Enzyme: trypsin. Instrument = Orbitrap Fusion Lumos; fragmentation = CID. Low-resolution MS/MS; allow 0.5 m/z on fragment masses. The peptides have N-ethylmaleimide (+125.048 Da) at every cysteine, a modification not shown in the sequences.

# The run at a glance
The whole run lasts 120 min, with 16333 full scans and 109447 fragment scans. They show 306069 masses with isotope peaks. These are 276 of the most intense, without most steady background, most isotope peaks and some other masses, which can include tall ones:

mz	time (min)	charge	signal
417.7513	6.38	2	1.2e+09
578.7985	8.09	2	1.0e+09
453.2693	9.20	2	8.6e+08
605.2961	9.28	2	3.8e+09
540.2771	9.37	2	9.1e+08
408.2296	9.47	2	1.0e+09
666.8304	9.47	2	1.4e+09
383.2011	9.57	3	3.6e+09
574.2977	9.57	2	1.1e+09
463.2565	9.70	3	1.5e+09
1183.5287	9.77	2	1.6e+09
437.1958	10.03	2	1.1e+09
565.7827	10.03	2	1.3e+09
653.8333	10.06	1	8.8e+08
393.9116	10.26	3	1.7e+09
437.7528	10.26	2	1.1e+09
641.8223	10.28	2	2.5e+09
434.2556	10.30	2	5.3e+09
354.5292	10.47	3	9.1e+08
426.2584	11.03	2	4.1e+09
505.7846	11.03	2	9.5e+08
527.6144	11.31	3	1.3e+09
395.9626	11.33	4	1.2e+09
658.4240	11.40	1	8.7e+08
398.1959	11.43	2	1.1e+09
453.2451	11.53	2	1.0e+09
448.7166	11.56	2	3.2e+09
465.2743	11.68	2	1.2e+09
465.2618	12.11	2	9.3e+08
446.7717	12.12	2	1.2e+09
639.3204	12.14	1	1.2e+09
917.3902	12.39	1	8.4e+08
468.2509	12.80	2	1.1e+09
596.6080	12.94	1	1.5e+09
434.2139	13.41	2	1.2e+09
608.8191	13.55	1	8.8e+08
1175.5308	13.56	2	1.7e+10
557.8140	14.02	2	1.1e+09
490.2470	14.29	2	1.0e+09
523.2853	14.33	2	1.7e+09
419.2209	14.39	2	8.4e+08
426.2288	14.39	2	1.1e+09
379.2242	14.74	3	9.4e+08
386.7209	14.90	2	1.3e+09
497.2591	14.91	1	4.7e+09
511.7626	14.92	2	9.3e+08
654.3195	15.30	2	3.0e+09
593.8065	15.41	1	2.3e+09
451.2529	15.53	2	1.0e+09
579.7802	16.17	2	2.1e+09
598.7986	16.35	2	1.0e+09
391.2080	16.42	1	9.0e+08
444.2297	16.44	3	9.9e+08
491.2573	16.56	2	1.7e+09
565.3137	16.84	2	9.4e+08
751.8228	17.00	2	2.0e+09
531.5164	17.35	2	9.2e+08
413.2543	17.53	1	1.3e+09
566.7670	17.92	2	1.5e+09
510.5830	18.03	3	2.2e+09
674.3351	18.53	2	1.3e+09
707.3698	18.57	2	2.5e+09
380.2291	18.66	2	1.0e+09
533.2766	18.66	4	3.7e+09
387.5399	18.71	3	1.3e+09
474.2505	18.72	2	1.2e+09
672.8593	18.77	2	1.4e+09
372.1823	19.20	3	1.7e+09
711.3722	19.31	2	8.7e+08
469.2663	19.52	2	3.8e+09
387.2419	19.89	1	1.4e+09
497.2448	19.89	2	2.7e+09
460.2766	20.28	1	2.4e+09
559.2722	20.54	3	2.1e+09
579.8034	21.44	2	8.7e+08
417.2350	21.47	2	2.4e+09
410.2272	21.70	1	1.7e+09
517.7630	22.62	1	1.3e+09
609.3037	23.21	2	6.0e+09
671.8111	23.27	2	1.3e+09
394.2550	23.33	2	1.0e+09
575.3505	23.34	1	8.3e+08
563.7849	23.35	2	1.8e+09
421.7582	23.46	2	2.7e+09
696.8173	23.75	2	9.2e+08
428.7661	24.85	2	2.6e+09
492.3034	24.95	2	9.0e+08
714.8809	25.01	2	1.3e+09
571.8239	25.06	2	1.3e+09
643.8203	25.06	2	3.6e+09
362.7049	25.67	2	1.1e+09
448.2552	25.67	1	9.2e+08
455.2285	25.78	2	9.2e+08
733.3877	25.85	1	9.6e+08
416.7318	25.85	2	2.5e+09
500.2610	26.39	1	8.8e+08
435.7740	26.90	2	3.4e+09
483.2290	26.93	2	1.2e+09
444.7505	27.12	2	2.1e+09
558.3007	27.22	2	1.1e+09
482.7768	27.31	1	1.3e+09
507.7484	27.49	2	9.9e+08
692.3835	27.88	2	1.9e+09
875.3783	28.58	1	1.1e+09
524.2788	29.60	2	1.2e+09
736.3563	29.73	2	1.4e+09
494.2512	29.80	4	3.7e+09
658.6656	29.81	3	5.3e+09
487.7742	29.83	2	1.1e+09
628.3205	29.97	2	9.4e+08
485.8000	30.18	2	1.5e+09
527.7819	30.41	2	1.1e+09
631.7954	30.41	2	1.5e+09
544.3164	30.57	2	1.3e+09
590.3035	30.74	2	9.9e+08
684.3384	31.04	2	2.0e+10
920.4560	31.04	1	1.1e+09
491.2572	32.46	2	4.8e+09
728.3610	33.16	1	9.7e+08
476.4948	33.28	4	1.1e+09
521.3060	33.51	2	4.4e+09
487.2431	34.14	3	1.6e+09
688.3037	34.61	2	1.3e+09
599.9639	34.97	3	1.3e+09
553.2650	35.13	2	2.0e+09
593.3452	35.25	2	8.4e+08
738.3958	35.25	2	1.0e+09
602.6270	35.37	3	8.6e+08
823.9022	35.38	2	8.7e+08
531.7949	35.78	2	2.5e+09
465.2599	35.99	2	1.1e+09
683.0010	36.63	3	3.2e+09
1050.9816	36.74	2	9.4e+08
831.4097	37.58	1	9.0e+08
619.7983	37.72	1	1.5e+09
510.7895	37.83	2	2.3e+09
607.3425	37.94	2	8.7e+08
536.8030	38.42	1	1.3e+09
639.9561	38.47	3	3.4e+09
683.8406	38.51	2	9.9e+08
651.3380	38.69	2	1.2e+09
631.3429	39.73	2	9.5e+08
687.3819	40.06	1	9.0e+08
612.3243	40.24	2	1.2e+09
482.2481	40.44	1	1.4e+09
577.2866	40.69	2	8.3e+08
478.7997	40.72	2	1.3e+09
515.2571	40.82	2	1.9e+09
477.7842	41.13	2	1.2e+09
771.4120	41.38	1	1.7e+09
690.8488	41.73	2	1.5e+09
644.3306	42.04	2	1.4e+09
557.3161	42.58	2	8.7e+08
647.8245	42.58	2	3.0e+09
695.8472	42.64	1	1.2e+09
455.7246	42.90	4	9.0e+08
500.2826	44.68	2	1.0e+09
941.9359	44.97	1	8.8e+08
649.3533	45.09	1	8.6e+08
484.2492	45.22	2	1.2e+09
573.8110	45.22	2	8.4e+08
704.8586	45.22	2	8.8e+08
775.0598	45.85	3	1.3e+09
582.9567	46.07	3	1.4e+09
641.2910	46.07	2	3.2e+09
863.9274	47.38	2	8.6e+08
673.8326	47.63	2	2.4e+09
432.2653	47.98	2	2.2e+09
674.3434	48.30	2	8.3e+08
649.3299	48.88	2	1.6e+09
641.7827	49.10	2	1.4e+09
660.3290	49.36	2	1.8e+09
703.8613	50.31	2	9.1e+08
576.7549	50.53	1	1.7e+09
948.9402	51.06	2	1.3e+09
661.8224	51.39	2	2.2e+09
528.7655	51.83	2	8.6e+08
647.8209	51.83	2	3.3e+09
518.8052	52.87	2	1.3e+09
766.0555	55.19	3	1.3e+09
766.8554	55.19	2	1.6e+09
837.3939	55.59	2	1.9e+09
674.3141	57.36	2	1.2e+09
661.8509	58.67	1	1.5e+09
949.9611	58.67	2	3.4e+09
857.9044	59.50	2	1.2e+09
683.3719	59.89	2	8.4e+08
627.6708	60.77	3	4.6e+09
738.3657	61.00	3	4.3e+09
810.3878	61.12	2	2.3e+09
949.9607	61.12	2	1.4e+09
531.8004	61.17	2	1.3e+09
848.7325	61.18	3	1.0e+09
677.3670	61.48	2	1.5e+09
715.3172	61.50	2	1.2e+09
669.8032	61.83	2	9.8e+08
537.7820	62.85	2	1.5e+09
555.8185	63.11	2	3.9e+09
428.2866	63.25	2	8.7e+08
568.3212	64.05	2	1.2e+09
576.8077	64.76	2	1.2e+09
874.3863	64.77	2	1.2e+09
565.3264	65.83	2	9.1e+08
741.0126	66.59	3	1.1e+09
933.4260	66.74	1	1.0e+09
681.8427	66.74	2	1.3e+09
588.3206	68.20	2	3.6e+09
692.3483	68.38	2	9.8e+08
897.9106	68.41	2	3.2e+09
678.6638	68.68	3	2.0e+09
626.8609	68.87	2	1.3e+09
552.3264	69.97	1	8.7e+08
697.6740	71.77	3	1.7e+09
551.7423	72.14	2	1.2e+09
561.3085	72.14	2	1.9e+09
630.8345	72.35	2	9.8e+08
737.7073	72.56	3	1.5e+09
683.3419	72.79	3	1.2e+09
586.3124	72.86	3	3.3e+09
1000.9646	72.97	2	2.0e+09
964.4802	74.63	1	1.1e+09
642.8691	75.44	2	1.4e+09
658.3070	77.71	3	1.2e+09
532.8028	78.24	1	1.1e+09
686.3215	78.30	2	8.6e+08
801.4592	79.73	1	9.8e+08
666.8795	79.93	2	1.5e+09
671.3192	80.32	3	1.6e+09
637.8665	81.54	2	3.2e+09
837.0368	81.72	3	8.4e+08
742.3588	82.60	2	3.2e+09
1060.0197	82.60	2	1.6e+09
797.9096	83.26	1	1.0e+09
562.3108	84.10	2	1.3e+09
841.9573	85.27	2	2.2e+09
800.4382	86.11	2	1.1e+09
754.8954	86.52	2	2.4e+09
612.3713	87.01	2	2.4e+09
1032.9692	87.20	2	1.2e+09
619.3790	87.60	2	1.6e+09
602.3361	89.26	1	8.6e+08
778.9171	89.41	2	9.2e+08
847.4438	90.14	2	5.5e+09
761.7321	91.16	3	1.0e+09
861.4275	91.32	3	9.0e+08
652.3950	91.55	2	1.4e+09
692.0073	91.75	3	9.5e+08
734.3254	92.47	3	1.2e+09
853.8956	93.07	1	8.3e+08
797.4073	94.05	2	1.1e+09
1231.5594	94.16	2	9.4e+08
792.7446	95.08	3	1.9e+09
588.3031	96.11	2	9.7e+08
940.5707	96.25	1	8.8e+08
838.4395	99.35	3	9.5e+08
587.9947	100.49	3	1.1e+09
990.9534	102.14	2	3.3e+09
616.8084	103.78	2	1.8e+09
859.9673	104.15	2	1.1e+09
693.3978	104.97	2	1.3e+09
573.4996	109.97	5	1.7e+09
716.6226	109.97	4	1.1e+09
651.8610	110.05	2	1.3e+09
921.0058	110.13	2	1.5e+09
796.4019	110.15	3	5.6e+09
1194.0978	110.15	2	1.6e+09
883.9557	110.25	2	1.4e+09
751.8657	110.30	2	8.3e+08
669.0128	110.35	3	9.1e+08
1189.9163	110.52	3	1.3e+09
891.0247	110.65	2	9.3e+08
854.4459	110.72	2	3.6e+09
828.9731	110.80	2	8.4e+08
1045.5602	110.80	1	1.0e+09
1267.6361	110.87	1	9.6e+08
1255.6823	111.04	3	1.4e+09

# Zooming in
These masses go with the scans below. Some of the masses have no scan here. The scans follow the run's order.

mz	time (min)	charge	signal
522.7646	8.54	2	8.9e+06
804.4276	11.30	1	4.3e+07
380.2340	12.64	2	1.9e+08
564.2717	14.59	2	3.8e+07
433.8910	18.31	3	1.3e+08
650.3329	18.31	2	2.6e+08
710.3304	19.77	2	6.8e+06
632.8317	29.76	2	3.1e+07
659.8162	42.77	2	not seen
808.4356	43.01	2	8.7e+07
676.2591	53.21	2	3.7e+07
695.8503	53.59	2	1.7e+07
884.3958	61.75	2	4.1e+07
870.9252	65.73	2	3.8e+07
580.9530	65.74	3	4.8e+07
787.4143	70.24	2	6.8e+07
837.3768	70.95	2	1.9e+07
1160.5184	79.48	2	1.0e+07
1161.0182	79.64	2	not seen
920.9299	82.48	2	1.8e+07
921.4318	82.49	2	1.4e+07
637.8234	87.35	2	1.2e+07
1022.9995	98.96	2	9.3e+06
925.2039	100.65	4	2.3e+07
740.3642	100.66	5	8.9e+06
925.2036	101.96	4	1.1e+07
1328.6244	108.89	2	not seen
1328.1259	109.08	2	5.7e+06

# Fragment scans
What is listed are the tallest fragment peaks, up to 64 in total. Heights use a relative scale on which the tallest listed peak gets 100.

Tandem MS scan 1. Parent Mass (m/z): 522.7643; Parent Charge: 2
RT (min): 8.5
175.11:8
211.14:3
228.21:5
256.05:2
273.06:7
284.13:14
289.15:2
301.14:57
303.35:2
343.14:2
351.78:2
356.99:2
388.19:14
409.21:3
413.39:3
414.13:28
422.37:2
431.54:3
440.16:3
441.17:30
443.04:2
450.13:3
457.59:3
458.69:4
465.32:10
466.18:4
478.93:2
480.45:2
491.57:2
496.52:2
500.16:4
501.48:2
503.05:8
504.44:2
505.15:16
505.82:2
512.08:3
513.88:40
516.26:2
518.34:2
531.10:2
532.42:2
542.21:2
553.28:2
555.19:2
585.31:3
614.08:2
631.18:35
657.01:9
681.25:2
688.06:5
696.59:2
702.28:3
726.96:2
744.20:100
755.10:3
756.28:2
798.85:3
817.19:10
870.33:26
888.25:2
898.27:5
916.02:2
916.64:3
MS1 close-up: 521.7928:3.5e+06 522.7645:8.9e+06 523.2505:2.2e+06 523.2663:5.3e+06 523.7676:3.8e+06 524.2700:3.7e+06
First choice: YHIQDVNR
Confidence in the match: 0.99
Peak assignments: 175.11 y1, 273.06 a2, 284.13 b2-NH3, 289.15 y2, 301.14 b2, 388.19 y3, 414.13 b3, 441.17 y7++, 503.05 y4, 513.88 parent-H2O++, 542.21 b4, 631.18 y5, 657.01 b5, 744.20 y6, 870.33 b7

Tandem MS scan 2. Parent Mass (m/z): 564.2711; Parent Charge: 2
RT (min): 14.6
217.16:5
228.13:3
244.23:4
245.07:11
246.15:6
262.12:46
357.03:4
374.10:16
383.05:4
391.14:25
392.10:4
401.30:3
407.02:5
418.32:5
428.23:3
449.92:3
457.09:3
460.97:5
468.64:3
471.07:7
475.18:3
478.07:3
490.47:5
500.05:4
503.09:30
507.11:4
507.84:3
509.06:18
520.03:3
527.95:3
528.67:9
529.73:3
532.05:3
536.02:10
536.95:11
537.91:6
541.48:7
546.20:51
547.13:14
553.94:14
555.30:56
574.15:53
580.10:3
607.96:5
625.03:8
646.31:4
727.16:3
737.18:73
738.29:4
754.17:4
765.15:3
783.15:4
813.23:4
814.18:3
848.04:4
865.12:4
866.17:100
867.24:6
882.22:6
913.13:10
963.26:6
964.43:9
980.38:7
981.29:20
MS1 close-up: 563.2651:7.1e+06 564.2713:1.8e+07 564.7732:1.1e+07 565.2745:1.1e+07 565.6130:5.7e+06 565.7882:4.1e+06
First choice: FNEYAEQVK
Confidence in the match: 0.99
Peak assignments: 245.07 b2-NH3, 262.12 b2, 357.03 y3-NH3, 374.10 y3, 391.14 b3, 392.10 b3 iso1, 503.09 y4, 536.02 b4-H2O, 536.95 b4-NH3, 553.94 b4, 555.30 parent-H2O++, 574.15 y5, 625.03 b5, 737.18 y6, 738.29 y6 iso1, 754.17 b6, 865.12 b7-NH3, 866.17 y7, 867.24 y7 iso1, 882.22 b7, 964.43 b8-NH3, 980.38 y8, 981.29 b8

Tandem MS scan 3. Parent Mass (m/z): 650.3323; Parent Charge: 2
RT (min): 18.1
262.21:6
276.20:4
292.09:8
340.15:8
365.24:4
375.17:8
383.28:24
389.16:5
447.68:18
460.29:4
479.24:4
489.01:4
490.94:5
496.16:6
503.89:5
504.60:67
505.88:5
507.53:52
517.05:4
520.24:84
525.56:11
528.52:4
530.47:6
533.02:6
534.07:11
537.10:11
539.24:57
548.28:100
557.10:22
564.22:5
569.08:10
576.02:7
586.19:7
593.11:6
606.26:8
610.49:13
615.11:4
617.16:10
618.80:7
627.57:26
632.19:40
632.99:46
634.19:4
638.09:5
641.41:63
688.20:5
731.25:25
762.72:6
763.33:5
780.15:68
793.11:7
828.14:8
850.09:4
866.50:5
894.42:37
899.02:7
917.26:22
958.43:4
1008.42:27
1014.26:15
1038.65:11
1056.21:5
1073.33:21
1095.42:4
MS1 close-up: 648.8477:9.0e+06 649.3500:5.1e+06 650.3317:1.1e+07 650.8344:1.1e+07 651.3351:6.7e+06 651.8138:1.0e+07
First choice: IIRHPNYNSW
Confidence in the match: 0.99
Peak assignments: 292.09 y2, 365.24 b3-H2O, 383.28 b3, 447.68 b7++, 504.60 b8++, 520.24 b4, 537.10 y8++, 548.28 b9++, 569.08 y4, 617.16 b5, 641.41 parent-H2O++, 731.25 b6, 780.15 y6, 894.42 b7, 917.26 y7, 1008.42 b8, 1073.33 y8, 1095.42 b9

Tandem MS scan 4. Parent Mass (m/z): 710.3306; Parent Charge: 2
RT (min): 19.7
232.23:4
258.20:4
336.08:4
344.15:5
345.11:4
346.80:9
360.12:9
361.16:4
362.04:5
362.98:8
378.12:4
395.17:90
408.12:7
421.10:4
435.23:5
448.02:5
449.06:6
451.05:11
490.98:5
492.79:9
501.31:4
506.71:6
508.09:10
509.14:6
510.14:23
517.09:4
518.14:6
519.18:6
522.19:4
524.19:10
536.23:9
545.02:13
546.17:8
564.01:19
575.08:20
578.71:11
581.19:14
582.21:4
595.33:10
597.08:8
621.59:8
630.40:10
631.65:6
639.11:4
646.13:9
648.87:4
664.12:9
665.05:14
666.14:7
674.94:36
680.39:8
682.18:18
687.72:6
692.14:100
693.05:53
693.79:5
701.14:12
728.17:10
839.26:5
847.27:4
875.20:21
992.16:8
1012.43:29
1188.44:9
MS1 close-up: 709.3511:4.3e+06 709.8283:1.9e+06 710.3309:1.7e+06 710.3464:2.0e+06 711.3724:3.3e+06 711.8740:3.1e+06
First choice: AAQHHFFGYEGR
Confidence in the match: 0.99
Peak assignments: 344.15 y3-NH3, 346.80 b6++, 408.12 b4, 506.71 y8++, 517.09 a5, 524.19 y4, 545.02 b5, 564.01 y5-NH3, 575.08 y9++, 581.19 y5, 582.21 y5 iso1, 639.11 y10++, 674.94 y11++, 692.14 b6, 693.05 b6 iso1, 701.14 parent-H2O++, 728.17 y6, 839.26 b7, 875.20 y7, 1012.43 y8, 1188.44 b10

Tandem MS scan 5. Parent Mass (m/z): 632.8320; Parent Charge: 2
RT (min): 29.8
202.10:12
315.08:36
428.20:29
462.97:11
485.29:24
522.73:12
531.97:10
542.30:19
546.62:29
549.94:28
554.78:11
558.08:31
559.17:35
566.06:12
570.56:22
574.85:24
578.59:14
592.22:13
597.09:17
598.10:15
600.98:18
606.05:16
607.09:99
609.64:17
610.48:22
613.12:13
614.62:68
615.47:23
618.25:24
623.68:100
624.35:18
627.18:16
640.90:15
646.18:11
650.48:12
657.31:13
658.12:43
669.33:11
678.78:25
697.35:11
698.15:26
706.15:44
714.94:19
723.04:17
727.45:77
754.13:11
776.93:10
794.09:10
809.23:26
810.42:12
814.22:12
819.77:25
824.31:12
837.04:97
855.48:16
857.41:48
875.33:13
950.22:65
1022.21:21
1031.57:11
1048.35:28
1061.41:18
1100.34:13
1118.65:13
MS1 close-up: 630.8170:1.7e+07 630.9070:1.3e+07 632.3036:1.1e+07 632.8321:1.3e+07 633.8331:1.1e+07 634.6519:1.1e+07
First choice: SNIIMVGSTGTGK
Confidence in the match: 0.99
Peak assignments: 315.08 b3, 428.20 b4, 462.97 y5, 549.94 y6, 559.17 b5, 607.09 y7, 623.68 parent-H2O++, 658.12 b6, 698.15 b7-NH3, 706.15 y8, 837.04 y9, 950.22 y10, 1061.41 b11, 1100.34 b12-H2O

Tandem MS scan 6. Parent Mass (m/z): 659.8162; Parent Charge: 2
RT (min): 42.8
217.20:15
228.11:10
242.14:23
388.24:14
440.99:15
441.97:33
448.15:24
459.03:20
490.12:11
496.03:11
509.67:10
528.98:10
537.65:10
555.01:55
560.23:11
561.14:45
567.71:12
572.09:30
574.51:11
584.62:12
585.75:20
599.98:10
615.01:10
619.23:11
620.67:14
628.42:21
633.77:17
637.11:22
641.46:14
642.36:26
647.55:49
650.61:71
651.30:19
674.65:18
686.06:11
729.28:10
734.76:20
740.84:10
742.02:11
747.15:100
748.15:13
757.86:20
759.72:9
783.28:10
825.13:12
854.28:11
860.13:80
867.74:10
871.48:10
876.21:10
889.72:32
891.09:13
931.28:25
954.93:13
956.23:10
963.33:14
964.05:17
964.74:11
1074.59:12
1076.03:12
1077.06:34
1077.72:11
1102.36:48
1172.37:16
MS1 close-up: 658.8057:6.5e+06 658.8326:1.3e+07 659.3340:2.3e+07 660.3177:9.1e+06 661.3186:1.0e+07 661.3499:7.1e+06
First choice: SEGNAIWLDADK
Confidence in the match: 0.99
Peak assignments: 440.99 b5-H2O, 441.97 b5-NH3, 448.15 y4, 459.03 b5, 561.14 y5, 572.09 b6, 650.61 parent-H2O++, 747.15 y6, 748.15 y6 iso1, 854.28 b8-NH3, 860.13 y7, 931.28 y8, 1102.36 y10, 1172.37 b11

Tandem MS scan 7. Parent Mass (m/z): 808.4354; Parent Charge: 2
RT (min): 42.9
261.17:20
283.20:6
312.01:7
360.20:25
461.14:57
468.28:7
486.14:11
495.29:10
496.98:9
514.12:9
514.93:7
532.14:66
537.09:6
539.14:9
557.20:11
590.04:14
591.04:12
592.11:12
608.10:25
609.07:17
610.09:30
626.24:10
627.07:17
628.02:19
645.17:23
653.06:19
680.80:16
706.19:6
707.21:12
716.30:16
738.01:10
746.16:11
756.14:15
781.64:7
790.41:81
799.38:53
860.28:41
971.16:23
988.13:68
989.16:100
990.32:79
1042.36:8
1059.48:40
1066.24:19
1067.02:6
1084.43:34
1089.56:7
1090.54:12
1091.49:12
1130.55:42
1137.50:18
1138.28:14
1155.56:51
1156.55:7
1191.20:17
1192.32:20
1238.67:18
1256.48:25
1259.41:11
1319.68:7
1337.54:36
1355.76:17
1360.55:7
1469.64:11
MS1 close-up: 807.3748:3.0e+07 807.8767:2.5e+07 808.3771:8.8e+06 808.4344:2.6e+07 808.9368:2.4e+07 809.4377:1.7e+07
First choice: AIATEAAQNTLATVNK
Confidence in the match: 0.99
Peak assignments: 261.17 y2, 360.20 y3, 461.14 y4, 468.28 b5-H2O, 486.14 b5, 514.12 y5-H2O, 532.14 y5, 539.14 b6-H2O, 557.20 b6, 610.09 b7-H2O, 628.02 b7, 645.17 y6, 680.80 y13++, 716.30 y14++, 746.16 y7, 756.14 b8, 799.38 parent-H2O++, 860.28 y8, 971.16 b10, 988.13 y9, 1042.36 y10-NH3, 1059.48 y10, 1084.43 b11, 1130.55 y11, 1137.50 b12-H2O, 1155.56 b12, 1156.55 b12 iso1, 1256.48 b13, 1259.41 y12, 1337.54 b14-H2O, 1355.76 b14, 1360.55 y13, 1469.64 b15

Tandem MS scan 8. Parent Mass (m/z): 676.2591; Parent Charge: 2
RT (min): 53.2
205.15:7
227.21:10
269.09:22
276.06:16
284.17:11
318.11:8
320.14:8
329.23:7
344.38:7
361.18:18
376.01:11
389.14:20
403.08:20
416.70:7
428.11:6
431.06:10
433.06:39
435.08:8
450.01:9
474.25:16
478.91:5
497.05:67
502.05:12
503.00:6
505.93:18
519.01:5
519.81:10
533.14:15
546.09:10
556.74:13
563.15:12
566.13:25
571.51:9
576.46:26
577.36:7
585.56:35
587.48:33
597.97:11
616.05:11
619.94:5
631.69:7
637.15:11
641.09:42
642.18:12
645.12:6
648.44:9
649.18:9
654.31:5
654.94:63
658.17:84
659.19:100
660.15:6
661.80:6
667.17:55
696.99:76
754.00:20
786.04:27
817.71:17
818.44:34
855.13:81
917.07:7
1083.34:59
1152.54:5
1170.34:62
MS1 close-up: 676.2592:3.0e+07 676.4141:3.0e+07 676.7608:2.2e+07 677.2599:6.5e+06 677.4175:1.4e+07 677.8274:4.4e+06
First choice: RYDMMGTCSY
Confidence in the match: 0.99
Peak assignments: 269.09 y2, 320.14 b2, 428.11 b7++, 435.08 b3, 478.91 y3-H2O, 497.05 y3, 566.13 b4, 585.56 b9++, 597.97 y4, 637.15 y5-H2O, 654.94 y5, 667.17 parent-H2O++, 696.99 b5, 754.00 b6, 786.04 y6, 855.13 b7, 917.07 y7, 1083.34 b8, 1170.34 b9

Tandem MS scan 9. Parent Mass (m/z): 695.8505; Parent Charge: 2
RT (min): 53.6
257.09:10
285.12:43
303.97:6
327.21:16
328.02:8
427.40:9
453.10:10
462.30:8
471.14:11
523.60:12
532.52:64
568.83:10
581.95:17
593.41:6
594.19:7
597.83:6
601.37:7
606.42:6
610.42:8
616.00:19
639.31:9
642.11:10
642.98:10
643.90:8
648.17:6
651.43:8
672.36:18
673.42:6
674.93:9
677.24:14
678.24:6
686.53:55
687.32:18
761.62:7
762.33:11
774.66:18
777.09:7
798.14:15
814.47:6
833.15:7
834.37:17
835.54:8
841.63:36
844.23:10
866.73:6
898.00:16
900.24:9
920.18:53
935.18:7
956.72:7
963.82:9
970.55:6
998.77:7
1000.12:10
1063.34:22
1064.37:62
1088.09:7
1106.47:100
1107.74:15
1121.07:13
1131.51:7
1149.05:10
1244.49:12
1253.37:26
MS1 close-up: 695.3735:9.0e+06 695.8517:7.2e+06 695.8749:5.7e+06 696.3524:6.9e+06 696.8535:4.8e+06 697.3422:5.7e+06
First choice: HFWSAAATQMLK
Confidence in the match: 0.95
Peak assignments: 257.09 a2, 285.12 b2, 453.10 b3-H2O, 471.14 b3, 686.53 parent-H2O++, 762.33 y7, 1106.47 y10, 1131.51 b10, 1244.49 b11

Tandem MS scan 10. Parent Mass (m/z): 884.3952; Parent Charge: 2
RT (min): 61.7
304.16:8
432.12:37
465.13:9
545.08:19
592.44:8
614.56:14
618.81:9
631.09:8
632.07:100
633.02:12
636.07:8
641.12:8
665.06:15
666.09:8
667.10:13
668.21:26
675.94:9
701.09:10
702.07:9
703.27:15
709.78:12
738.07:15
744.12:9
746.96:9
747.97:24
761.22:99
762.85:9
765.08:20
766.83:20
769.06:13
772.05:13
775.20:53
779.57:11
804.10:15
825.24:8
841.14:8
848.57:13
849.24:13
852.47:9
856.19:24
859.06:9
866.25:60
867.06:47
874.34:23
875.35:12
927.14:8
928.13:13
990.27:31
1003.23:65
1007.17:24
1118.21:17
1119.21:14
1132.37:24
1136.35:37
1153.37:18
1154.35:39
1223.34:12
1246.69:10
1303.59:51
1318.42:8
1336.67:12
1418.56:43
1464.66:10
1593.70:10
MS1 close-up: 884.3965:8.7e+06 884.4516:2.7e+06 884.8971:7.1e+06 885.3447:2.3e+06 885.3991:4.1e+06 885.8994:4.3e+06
First choice: AFMDGNEEIESLQER
Confidence in the match: 0.99
Peak assignments: 304.16 y2, 432.12 y3, 465.13 b4, 545.08 y4, 632.07 y5, 633.02 y5 iso1, 636.07 b6, 709.78 y12++, 744.12 y6-NH3, 747.97 b7-NH3, 761.22 y6, 765.08 b7, 775.20 y13++, 874.34 y7, 990.27 b9-NH3, 1003.23 y8, 1007.17 b9, 1118.21 b10-H2O, 1119.21 b10-H2O iso1, 1132.37 y9, 1136.35 b10, 1223.34 b11, 1246.69 y10, 1303.59 y11, 1318.42 b12-H2O, 1418.56 y12, 1464.66 b13, 1593.70 b14

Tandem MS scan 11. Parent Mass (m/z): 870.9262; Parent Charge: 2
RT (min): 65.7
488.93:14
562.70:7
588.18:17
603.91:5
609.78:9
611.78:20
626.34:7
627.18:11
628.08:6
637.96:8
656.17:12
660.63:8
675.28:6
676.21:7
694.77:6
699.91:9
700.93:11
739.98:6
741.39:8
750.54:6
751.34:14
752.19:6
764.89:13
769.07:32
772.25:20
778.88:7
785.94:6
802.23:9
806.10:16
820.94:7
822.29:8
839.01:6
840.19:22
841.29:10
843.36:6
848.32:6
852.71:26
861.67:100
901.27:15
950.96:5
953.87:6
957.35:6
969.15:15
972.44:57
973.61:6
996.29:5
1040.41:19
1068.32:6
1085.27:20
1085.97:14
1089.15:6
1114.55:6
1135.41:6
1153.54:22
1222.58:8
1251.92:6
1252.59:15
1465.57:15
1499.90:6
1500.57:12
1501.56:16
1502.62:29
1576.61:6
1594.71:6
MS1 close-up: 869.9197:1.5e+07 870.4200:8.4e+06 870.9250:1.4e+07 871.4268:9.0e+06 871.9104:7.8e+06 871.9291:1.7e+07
First choice: EMEEHLAEALVNVEK
Confidence in the match: 0.99
Peak assignments: 488.93 y4, 588.18 y5, 611.78 y11++, 637.96 b5-H2O, 656.17 b5, 676.21 y12++, 751.34 b6-H2O, 752.19 b6-H2O iso1, 769.07 b6, 772.25 y7, 822.29 b7-H2O, 840.19 b7, 841.29 b7 iso1, 861.67 parent-H2O++, 901.27 y8, 969.15 b8, 972.44 y9, 973.61 y9 iso1, 1040.41 b9, 1068.32 y10-NH3, 1085.27 y10, 1135.41 b10-H2O, 1153.54 b10, 1222.58 y11, 1252.59 b11, 1465.57 b13, 1576.61 b14-H2O

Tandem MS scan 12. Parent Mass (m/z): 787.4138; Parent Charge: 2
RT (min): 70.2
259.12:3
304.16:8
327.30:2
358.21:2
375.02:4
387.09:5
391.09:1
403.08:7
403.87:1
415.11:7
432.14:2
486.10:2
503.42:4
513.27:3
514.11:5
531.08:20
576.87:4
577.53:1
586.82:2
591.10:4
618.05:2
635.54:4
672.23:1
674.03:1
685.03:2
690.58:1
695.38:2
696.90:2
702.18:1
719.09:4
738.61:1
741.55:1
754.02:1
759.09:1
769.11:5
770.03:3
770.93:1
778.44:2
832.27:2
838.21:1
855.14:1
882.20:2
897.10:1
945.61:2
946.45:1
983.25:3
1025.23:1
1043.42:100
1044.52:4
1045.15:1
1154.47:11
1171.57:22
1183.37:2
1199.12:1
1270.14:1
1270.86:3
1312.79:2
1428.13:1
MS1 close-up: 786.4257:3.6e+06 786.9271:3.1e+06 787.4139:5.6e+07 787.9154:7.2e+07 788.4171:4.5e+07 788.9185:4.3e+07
First choice: FGVVQPNIQSLEDK
Confidence in the match: 0.99
Peak assignments: 304.16 b3, 375.02 a4, 403.08 b4, 514.11 b5-NH3, 531.08 b5, 591.10 y5, 635.54 y11++, 719.09 y6, 778.44 parent-H2O++, 983.25 b9, 1043.42 y9, 1044.52 y9 iso1, 1154.47 y10-NH3, 1171.57 y10, 1183.37 b11

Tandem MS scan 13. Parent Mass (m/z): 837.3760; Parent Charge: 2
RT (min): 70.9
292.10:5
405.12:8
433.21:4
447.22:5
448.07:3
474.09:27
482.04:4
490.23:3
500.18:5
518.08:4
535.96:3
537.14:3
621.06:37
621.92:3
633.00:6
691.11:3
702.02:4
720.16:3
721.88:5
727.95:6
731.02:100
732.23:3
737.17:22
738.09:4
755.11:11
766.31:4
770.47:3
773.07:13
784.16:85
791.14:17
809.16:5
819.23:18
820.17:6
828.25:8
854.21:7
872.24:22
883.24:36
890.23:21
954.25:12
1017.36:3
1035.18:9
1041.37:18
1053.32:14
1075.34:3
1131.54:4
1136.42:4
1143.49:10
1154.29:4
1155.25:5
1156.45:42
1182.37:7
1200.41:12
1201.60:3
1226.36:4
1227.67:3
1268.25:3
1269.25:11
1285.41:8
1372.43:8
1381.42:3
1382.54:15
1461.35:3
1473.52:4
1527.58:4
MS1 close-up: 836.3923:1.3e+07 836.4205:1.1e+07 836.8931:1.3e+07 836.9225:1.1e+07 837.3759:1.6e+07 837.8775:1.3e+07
First choice: SLTSEDSAVYFCAR
Confidence in the match: 0.99
Peak assignments: 474.09 y3, 490.23 a5, 500.18 b5-H2O, 518.08 b5, 621.06 y4, 621.92 y4 iso1, 633.00 b6, 720.16 b7, 737.17 y12++, 773.07 b8-H2O, 784.16 y5, 791.14 b8, 828.25 parent-H2O++, 872.24 b9-H2O, 883.24 y6, 890.23 b9, 954.25 y7, 1035.18 b10-H2O, 1041.37 y8, 1053.32 b10, 1156.45 y9, 1182.37 b11-H2O, 1200.41 b11, 1201.60 b11 iso1, 1285.41 y10, 1372.43 y11, 1473.52 y12

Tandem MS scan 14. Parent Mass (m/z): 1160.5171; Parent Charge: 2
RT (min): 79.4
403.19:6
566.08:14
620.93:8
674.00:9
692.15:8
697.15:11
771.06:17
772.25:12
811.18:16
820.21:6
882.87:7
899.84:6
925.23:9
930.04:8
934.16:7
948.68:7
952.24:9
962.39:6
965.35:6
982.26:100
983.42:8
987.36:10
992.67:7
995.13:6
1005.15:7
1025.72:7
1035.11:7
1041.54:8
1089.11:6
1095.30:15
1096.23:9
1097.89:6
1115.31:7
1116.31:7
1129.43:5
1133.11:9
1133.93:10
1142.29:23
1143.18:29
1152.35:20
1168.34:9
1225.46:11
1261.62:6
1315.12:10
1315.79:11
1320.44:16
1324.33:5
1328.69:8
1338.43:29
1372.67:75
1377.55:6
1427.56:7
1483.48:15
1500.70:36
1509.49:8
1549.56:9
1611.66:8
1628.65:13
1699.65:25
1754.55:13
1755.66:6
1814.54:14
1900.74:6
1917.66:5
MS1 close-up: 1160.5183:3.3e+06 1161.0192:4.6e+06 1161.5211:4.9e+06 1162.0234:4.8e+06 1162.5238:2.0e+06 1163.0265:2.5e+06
First choice: GYDGLDAQQGYGIGNNMYDIR
Confidence in the match: 0.99
Peak assignments: 403.19 y3, 566.08 y4, 620.93 b6, 674.00 b7-H2O, 692.15 b7, 697.15 y5, 811.18 y6, 820.21 b8, 925.23 y7, 930.04 b9-H2O, 965.35 y8-NH3, 982.26 y8, 983.42 y8 iso1, 987.36 b10-H2O, 992.67 y18++, 1005.15 b10, 1041.54 y19-H2O++, 1095.30 y9, 1096.23 y9 iso1, 1152.35 y10, 1168.34 b11, 1225.46 b12, 1320.44 b13-H2O, 1338.43 b13, 1372.67 y12, 1377.55 b14-H2O, 1483.48 y13-NH3, 1500.70 y13, 1509.49 b15, 1611.66 y14-NH3, 1628.65 y14, 1699.65 y15, 1754.55 b17, 1755.66 b17 iso1, 1814.54 y16, 1900.74 b18-NH3, 1917.66 b18

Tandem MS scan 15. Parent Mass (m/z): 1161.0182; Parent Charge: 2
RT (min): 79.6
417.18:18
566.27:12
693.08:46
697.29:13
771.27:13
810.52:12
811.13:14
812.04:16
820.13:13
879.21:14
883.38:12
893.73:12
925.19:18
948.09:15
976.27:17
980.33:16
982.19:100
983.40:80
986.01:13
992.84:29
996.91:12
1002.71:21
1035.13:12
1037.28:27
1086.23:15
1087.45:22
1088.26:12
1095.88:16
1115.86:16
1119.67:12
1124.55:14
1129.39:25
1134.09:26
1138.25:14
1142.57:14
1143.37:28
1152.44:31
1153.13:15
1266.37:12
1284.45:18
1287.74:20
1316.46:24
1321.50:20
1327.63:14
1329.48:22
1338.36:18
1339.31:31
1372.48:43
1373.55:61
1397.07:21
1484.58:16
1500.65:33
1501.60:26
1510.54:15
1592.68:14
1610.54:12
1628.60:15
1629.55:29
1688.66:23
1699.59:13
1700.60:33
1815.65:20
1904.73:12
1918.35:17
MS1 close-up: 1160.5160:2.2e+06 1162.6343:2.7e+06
First choice: GYDGLDAQQGYGIGNNMYDIR isolated at M+1
Confidence in the match: 0.98
Peak assignments: 566.27 y4, 697.29 y5, 811.13 y6, 820.13 b8, 925.19 y7, 948.09 b9, 982.19 y8, 992.84 y18++, 1152.44 y10, 1321.50 b13-NH3, 1338.36 b13, 1372.48 y12, 1500.65 y13, 1501.60 y13 iso1, 1610.54 y14-H2O, 1628.60 y14, 1699.59 y15

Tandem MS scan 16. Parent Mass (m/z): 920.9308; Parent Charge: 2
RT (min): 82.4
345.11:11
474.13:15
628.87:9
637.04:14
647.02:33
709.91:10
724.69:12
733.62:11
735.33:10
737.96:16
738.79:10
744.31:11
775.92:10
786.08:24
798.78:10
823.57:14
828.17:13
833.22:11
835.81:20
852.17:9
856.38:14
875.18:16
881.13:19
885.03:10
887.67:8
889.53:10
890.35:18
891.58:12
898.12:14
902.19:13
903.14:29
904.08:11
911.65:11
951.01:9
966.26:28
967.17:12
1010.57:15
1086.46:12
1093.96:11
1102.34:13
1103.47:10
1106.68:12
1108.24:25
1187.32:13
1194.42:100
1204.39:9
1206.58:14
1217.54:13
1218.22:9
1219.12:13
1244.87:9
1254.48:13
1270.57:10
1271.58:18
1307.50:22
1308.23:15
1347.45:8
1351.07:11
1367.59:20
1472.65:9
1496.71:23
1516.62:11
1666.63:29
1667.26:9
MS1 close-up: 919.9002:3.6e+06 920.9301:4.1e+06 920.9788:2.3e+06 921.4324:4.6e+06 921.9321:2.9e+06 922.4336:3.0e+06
First choice: GAYELLCNNTYEGIR
Confidence in the match: 0.99
Peak assignments: 345.11 y3, 474.13 y4, 637.04 y5, 647.02 b6, 852.17 y7, 875.18 b7, 911.65 parent-H2O++, 966.26 y8, 967.17 y8 iso1, 1187.32 b10-NH3, 1194.42 y9, 1204.39 b10, 1307.50 y10, 1367.59 b11, 1496.71 b12, 1666.63 b14

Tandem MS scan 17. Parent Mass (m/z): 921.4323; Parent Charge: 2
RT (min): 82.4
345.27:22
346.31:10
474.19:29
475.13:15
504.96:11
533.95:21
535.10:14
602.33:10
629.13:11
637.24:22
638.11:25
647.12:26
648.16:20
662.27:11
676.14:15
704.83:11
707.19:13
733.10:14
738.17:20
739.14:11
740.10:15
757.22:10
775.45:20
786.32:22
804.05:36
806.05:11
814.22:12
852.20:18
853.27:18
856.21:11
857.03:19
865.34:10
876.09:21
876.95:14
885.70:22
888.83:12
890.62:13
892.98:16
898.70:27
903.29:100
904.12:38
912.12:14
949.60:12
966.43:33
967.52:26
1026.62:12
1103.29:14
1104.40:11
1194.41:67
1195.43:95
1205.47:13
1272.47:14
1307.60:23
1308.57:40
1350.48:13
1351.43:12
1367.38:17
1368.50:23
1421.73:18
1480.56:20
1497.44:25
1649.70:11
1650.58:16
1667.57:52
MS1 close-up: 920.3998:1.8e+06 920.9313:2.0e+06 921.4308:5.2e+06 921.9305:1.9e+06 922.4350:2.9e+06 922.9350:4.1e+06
Relative to scan 16, this peptide measures about 1.00 Da heavier. Recurring here: that scan's b6, y3, y4 and y5.
First choice: GAYELLCNN(deam)TYEGIR
Confidence in the match: 0.55
Could also be: GAYELLCN(deam)NTYEGIR 0.30; none of these 0.15
Peak assignments for the first candidate: 345.27 y3, 474.19 y4, 533.95 b5, 629.13 b6-H2O, 637.24 y5, 647.12 b6, 738.17 y6, 739.14 y6 iso1, 853.27 y7, 892.98 y14++, 1195.43 y9, 1205.47 b10, 1308.57 y10, 1350.48 b11-H2O, 1368.50 b11, 1421.73 y11, 1480.56 b12-NH3, 1497.44 b12, 1649.70 b14-H2O, 1650.58 b14-NH3, 1667.57 b14

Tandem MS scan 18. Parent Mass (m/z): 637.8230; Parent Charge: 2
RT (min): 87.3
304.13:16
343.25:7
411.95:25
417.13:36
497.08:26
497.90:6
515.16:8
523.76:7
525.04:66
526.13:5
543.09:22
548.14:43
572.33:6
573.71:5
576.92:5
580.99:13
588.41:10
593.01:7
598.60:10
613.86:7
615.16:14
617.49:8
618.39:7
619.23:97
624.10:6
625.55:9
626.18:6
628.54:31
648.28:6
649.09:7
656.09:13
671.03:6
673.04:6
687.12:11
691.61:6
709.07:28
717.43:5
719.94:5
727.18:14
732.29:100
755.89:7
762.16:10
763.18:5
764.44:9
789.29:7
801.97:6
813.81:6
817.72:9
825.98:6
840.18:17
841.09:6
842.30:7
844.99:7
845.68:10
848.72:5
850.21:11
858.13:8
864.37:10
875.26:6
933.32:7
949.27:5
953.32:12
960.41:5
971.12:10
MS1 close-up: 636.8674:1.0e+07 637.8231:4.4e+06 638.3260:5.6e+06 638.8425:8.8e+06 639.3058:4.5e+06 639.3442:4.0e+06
First choice: EANDIIAMLER
Confidence in the match: 0.99
Peak assignments: 304.13 y2, 411.95 b4-H2O, 417.13 y3, 515.16 a5, 525.04 b5-H2O, 543.09 b5, 548.14 y4, 619.23 y5, 628.54 parent-H2O++, 656.09 b6, 727.18 b7, 732.29 y6, 840.18 b8-H2O, 841.09 b8-H2O iso1, 953.32 b9-H2O, 960.41 y8

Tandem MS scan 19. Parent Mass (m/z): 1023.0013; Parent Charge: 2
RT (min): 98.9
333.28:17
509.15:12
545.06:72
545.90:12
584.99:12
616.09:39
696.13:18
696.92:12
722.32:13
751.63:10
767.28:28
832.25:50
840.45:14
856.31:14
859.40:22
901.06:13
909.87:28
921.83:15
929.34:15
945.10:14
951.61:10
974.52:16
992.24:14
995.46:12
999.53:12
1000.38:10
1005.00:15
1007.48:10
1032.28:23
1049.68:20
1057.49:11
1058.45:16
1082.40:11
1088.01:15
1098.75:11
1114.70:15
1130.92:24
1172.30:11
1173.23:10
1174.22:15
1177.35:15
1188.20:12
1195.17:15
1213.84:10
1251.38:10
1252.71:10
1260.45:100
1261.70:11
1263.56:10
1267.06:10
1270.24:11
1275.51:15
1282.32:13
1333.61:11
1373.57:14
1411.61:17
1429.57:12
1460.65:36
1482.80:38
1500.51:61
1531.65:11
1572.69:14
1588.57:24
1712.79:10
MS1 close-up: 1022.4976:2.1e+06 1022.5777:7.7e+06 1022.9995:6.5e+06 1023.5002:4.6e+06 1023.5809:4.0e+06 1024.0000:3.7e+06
First choice: ILTEGASICSISEAPDWK
Confidence in the match: 0.99
Peak assignments: 333.28 y2, 545.06 y4, 545.90 y4 iso1, 584.99 b6, 616.09 y5, 767.28 b8-H2O, 832.25 y7, 859.40 y15++, 909.87 y16++, 945.10 y8, 995.46 b9-H2O, 1032.28 y9, 1082.40 b10-H2O, 1260.45 y10, 1373.57 y11, 1411.61 b13-H2O, 1429.57 b13, 1460.65 y12, 1500.51 b14, 1531.65 y13, 1588.57 y14, 1712.79 b16

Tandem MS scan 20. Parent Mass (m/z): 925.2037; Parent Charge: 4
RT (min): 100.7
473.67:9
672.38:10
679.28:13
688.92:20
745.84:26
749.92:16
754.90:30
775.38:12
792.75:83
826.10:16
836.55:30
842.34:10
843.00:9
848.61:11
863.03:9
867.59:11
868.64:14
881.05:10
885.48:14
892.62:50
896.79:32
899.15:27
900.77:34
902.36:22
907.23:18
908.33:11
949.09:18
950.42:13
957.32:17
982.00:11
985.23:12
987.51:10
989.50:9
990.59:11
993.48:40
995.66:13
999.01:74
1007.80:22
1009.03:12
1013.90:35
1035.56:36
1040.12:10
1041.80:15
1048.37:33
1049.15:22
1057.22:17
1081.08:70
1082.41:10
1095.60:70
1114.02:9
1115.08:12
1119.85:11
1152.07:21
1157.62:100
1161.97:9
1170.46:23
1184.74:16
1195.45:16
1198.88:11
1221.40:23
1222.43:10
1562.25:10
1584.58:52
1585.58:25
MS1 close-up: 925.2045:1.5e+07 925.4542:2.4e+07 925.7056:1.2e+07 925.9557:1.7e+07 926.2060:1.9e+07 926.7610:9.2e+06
First choice: NINDHRPVFSQSLYELTVPEHCPTGYLVTDK
Confidence in the match: 0.99
Peak assignments: 473.67 b8++, 672.38 b17+++, 754.90 b13++, 792.75 y13++, 836.55 b14++, 842.34 y14++, 900.77 b15++, 957.32 b16++, 987.51 b25+++, 993.48 y9, 999.01 b17-H2O++, 1007.80 b17++, 1013.90 y17++, 1035.56 y26+++, 1081.08 y27+++, 1095.60 y18++, 1152.07 y19++, 1157.62 y29+++, 1170.46 b20++, 1184.74 b30+++, 1195.45 y20++ or y30+++, 1221.40 y10, 1222.43 y10 iso1, 1562.25 b26++, 1584.58 y13, 1585.58 y13 iso1

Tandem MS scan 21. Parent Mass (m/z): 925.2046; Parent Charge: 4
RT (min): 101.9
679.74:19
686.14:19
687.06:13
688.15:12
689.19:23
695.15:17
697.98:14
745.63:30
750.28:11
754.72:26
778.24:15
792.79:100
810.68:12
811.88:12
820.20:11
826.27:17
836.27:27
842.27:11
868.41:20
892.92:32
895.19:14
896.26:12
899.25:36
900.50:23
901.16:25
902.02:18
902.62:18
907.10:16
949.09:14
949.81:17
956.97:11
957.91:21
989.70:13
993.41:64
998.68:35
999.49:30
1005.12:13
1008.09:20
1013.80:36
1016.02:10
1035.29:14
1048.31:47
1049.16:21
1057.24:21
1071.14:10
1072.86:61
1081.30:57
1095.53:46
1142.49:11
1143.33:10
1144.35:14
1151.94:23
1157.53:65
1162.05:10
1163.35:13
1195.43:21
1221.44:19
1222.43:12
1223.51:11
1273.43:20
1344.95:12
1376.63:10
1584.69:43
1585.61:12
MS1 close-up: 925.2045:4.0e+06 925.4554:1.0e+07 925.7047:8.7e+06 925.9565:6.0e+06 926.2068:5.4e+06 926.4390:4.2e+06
The same precursor as scan 20. The peaks in common include that scan's y9, y10, y13, y13++, y17++, y18++, y27+++ and y29+++.
First choice: NINDHRPVFSQSLYELTVPEHCPTGYLVTDK
Confidence in the match: 0.99
Peak assignments: 750.28 b6, 792.79 y13++, 892.92 y15++, 901.16 b15++, 949.81 y16++, 993.41 y9, 1008.09 b17++, 1013.80 y17++, 1081.30 y27+++, 1095.53 y18++, 1157.53 y29+++, 1195.43 y30+++ or y20++, 1221.44 y10, 1222.43 y10 iso1, 1376.63 y23++, 1584.69 y13, 1585.61 y13 iso1

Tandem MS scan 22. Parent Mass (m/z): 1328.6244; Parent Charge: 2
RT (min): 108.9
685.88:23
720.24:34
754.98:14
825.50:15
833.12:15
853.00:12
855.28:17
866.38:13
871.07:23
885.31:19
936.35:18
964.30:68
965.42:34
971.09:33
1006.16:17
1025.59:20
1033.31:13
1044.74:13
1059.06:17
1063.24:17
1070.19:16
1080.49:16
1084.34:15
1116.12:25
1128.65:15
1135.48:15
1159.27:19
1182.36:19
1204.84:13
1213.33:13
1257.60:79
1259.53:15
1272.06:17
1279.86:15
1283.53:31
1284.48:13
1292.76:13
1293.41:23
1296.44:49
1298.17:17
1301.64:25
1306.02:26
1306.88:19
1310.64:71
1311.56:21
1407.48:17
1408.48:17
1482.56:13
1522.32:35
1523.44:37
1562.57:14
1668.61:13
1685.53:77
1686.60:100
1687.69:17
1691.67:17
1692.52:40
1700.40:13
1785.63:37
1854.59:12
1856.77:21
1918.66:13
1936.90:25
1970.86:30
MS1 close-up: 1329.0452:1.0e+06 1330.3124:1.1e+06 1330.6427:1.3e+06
First choice: AEVTDVAN(deam)AVYDGTDAVMLSGETAAGK
Confidence in the match: 0.65
Could also be: AEVTDVANAVYDGTDAVMLSGETAAGK isolated at M+1 0.10; none of these 0.25
A deamidated peptide is hard to tell from a heavier isotope of the unmodified one.
Peak assignments for the first candidate: 685.88 b7, 720.24 y8, 833.12 y9, 855.28 b9-NH3, 964.30 y10, 965.42 y10 iso1, 971.09 b10, 1063.24 y11, 1128.65 y23++, 1407.48 y15 or b14, 1522.32 y16 or b15, 1668.61 y17-NH3, 1685.53 y17, 1686.60 y17 iso1, 1692.52 b17, 1918.66 b19-H2O, 1970.86 y20

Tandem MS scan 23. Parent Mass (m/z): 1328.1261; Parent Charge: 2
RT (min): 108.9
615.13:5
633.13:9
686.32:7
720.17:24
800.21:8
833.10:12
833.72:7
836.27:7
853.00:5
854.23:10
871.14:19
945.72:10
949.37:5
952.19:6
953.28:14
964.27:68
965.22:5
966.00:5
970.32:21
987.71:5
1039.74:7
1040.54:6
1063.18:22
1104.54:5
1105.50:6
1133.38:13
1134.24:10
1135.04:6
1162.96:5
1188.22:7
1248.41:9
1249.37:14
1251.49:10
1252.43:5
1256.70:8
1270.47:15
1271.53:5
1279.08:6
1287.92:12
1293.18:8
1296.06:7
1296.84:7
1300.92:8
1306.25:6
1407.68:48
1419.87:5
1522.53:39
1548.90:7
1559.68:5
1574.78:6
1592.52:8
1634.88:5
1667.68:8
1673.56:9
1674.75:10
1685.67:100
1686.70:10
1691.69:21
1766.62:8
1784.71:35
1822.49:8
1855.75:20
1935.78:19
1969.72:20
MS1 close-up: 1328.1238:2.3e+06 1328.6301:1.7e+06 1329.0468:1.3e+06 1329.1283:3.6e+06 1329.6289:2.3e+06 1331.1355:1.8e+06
First choice: AEVTDVANAVYDGTDAVMLSGETAAGK
Confidence in the match: 0.99
Peak assignments: 633.13 y7, 686.32 b7, 720.17 y8, 800.21 b8, 833.10 y9, 854.23 b9-NH3, 871.14 b9, 952.19 b10-H2O, 953.28 b10-NH3, 964.27 y10, 965.22 y10 iso1, 970.32 b10, 1063.18 y11, 1105.50 a11, 1133.38 b11, 1134.24 b11 iso1, 1248.41 b12, 1249.37 y13, 1407.68 y15, 1522.53 y16, 1592.52 b16, 1667.68 y17-H2O, 1673.56 b17-H2O, 1685.67 y17, 1686.70 y17 iso1, 1691.69 b17, 1766.62 y18-H2O, 1784.71 y18, 1855.75 y19, 1935.78 b19, 1969.72 y20

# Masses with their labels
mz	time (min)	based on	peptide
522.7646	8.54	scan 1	YHIQDVNR
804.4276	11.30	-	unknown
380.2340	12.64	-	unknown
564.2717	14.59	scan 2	FNEYAEQVK
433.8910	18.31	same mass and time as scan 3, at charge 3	IIRHPNYNSW
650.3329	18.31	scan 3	IIRHPNYNSW
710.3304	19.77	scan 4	AAQHHFFGYEGR
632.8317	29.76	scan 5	SNIIMVGSTGTGK
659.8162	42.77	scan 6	SEGNAIWLDADK
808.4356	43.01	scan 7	AIATEAAQNTLATVNK
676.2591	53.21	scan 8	RYDMMGTCSY
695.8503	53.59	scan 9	HFWSAAATQMLK
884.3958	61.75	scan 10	AFMDGNEEIESLQER
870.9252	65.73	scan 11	EMEEHLAEALVNVEK
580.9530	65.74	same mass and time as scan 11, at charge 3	EMEEHLAEALVNVEK
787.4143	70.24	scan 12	FGVVQPNIQSLEDK
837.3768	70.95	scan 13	SLTSEDSAVYFCAR
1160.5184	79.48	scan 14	GYDGLDAQQGYGIGNNMYDIR
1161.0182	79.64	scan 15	GYDGLDAQQGYGIGNNMYDIR isolated at M+1
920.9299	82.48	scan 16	GAYELLCNNTYEGIR
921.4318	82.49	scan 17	GAYELLCNN(deam)TYEGIR (uncertain)
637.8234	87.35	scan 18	EANDIIAMLER
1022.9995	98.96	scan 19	ILTEGASICSISEAPDWK
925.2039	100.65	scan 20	NINDHRPVFSQSLYELTVPEHCPTGYLVTDK
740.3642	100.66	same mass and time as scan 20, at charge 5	NINDHRPVFSQSLYELTVPEHCPTGYLVTDK
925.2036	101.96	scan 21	NINDHRPVFSQSLYELTVPEHCPTGYLVTDK
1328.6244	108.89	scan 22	AEVTDVAN(deam)AVYDGTDAVMLSGETAAGK (uncertain)
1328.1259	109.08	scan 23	AEVTDVANAVYDGTDAVMLSGETAAGK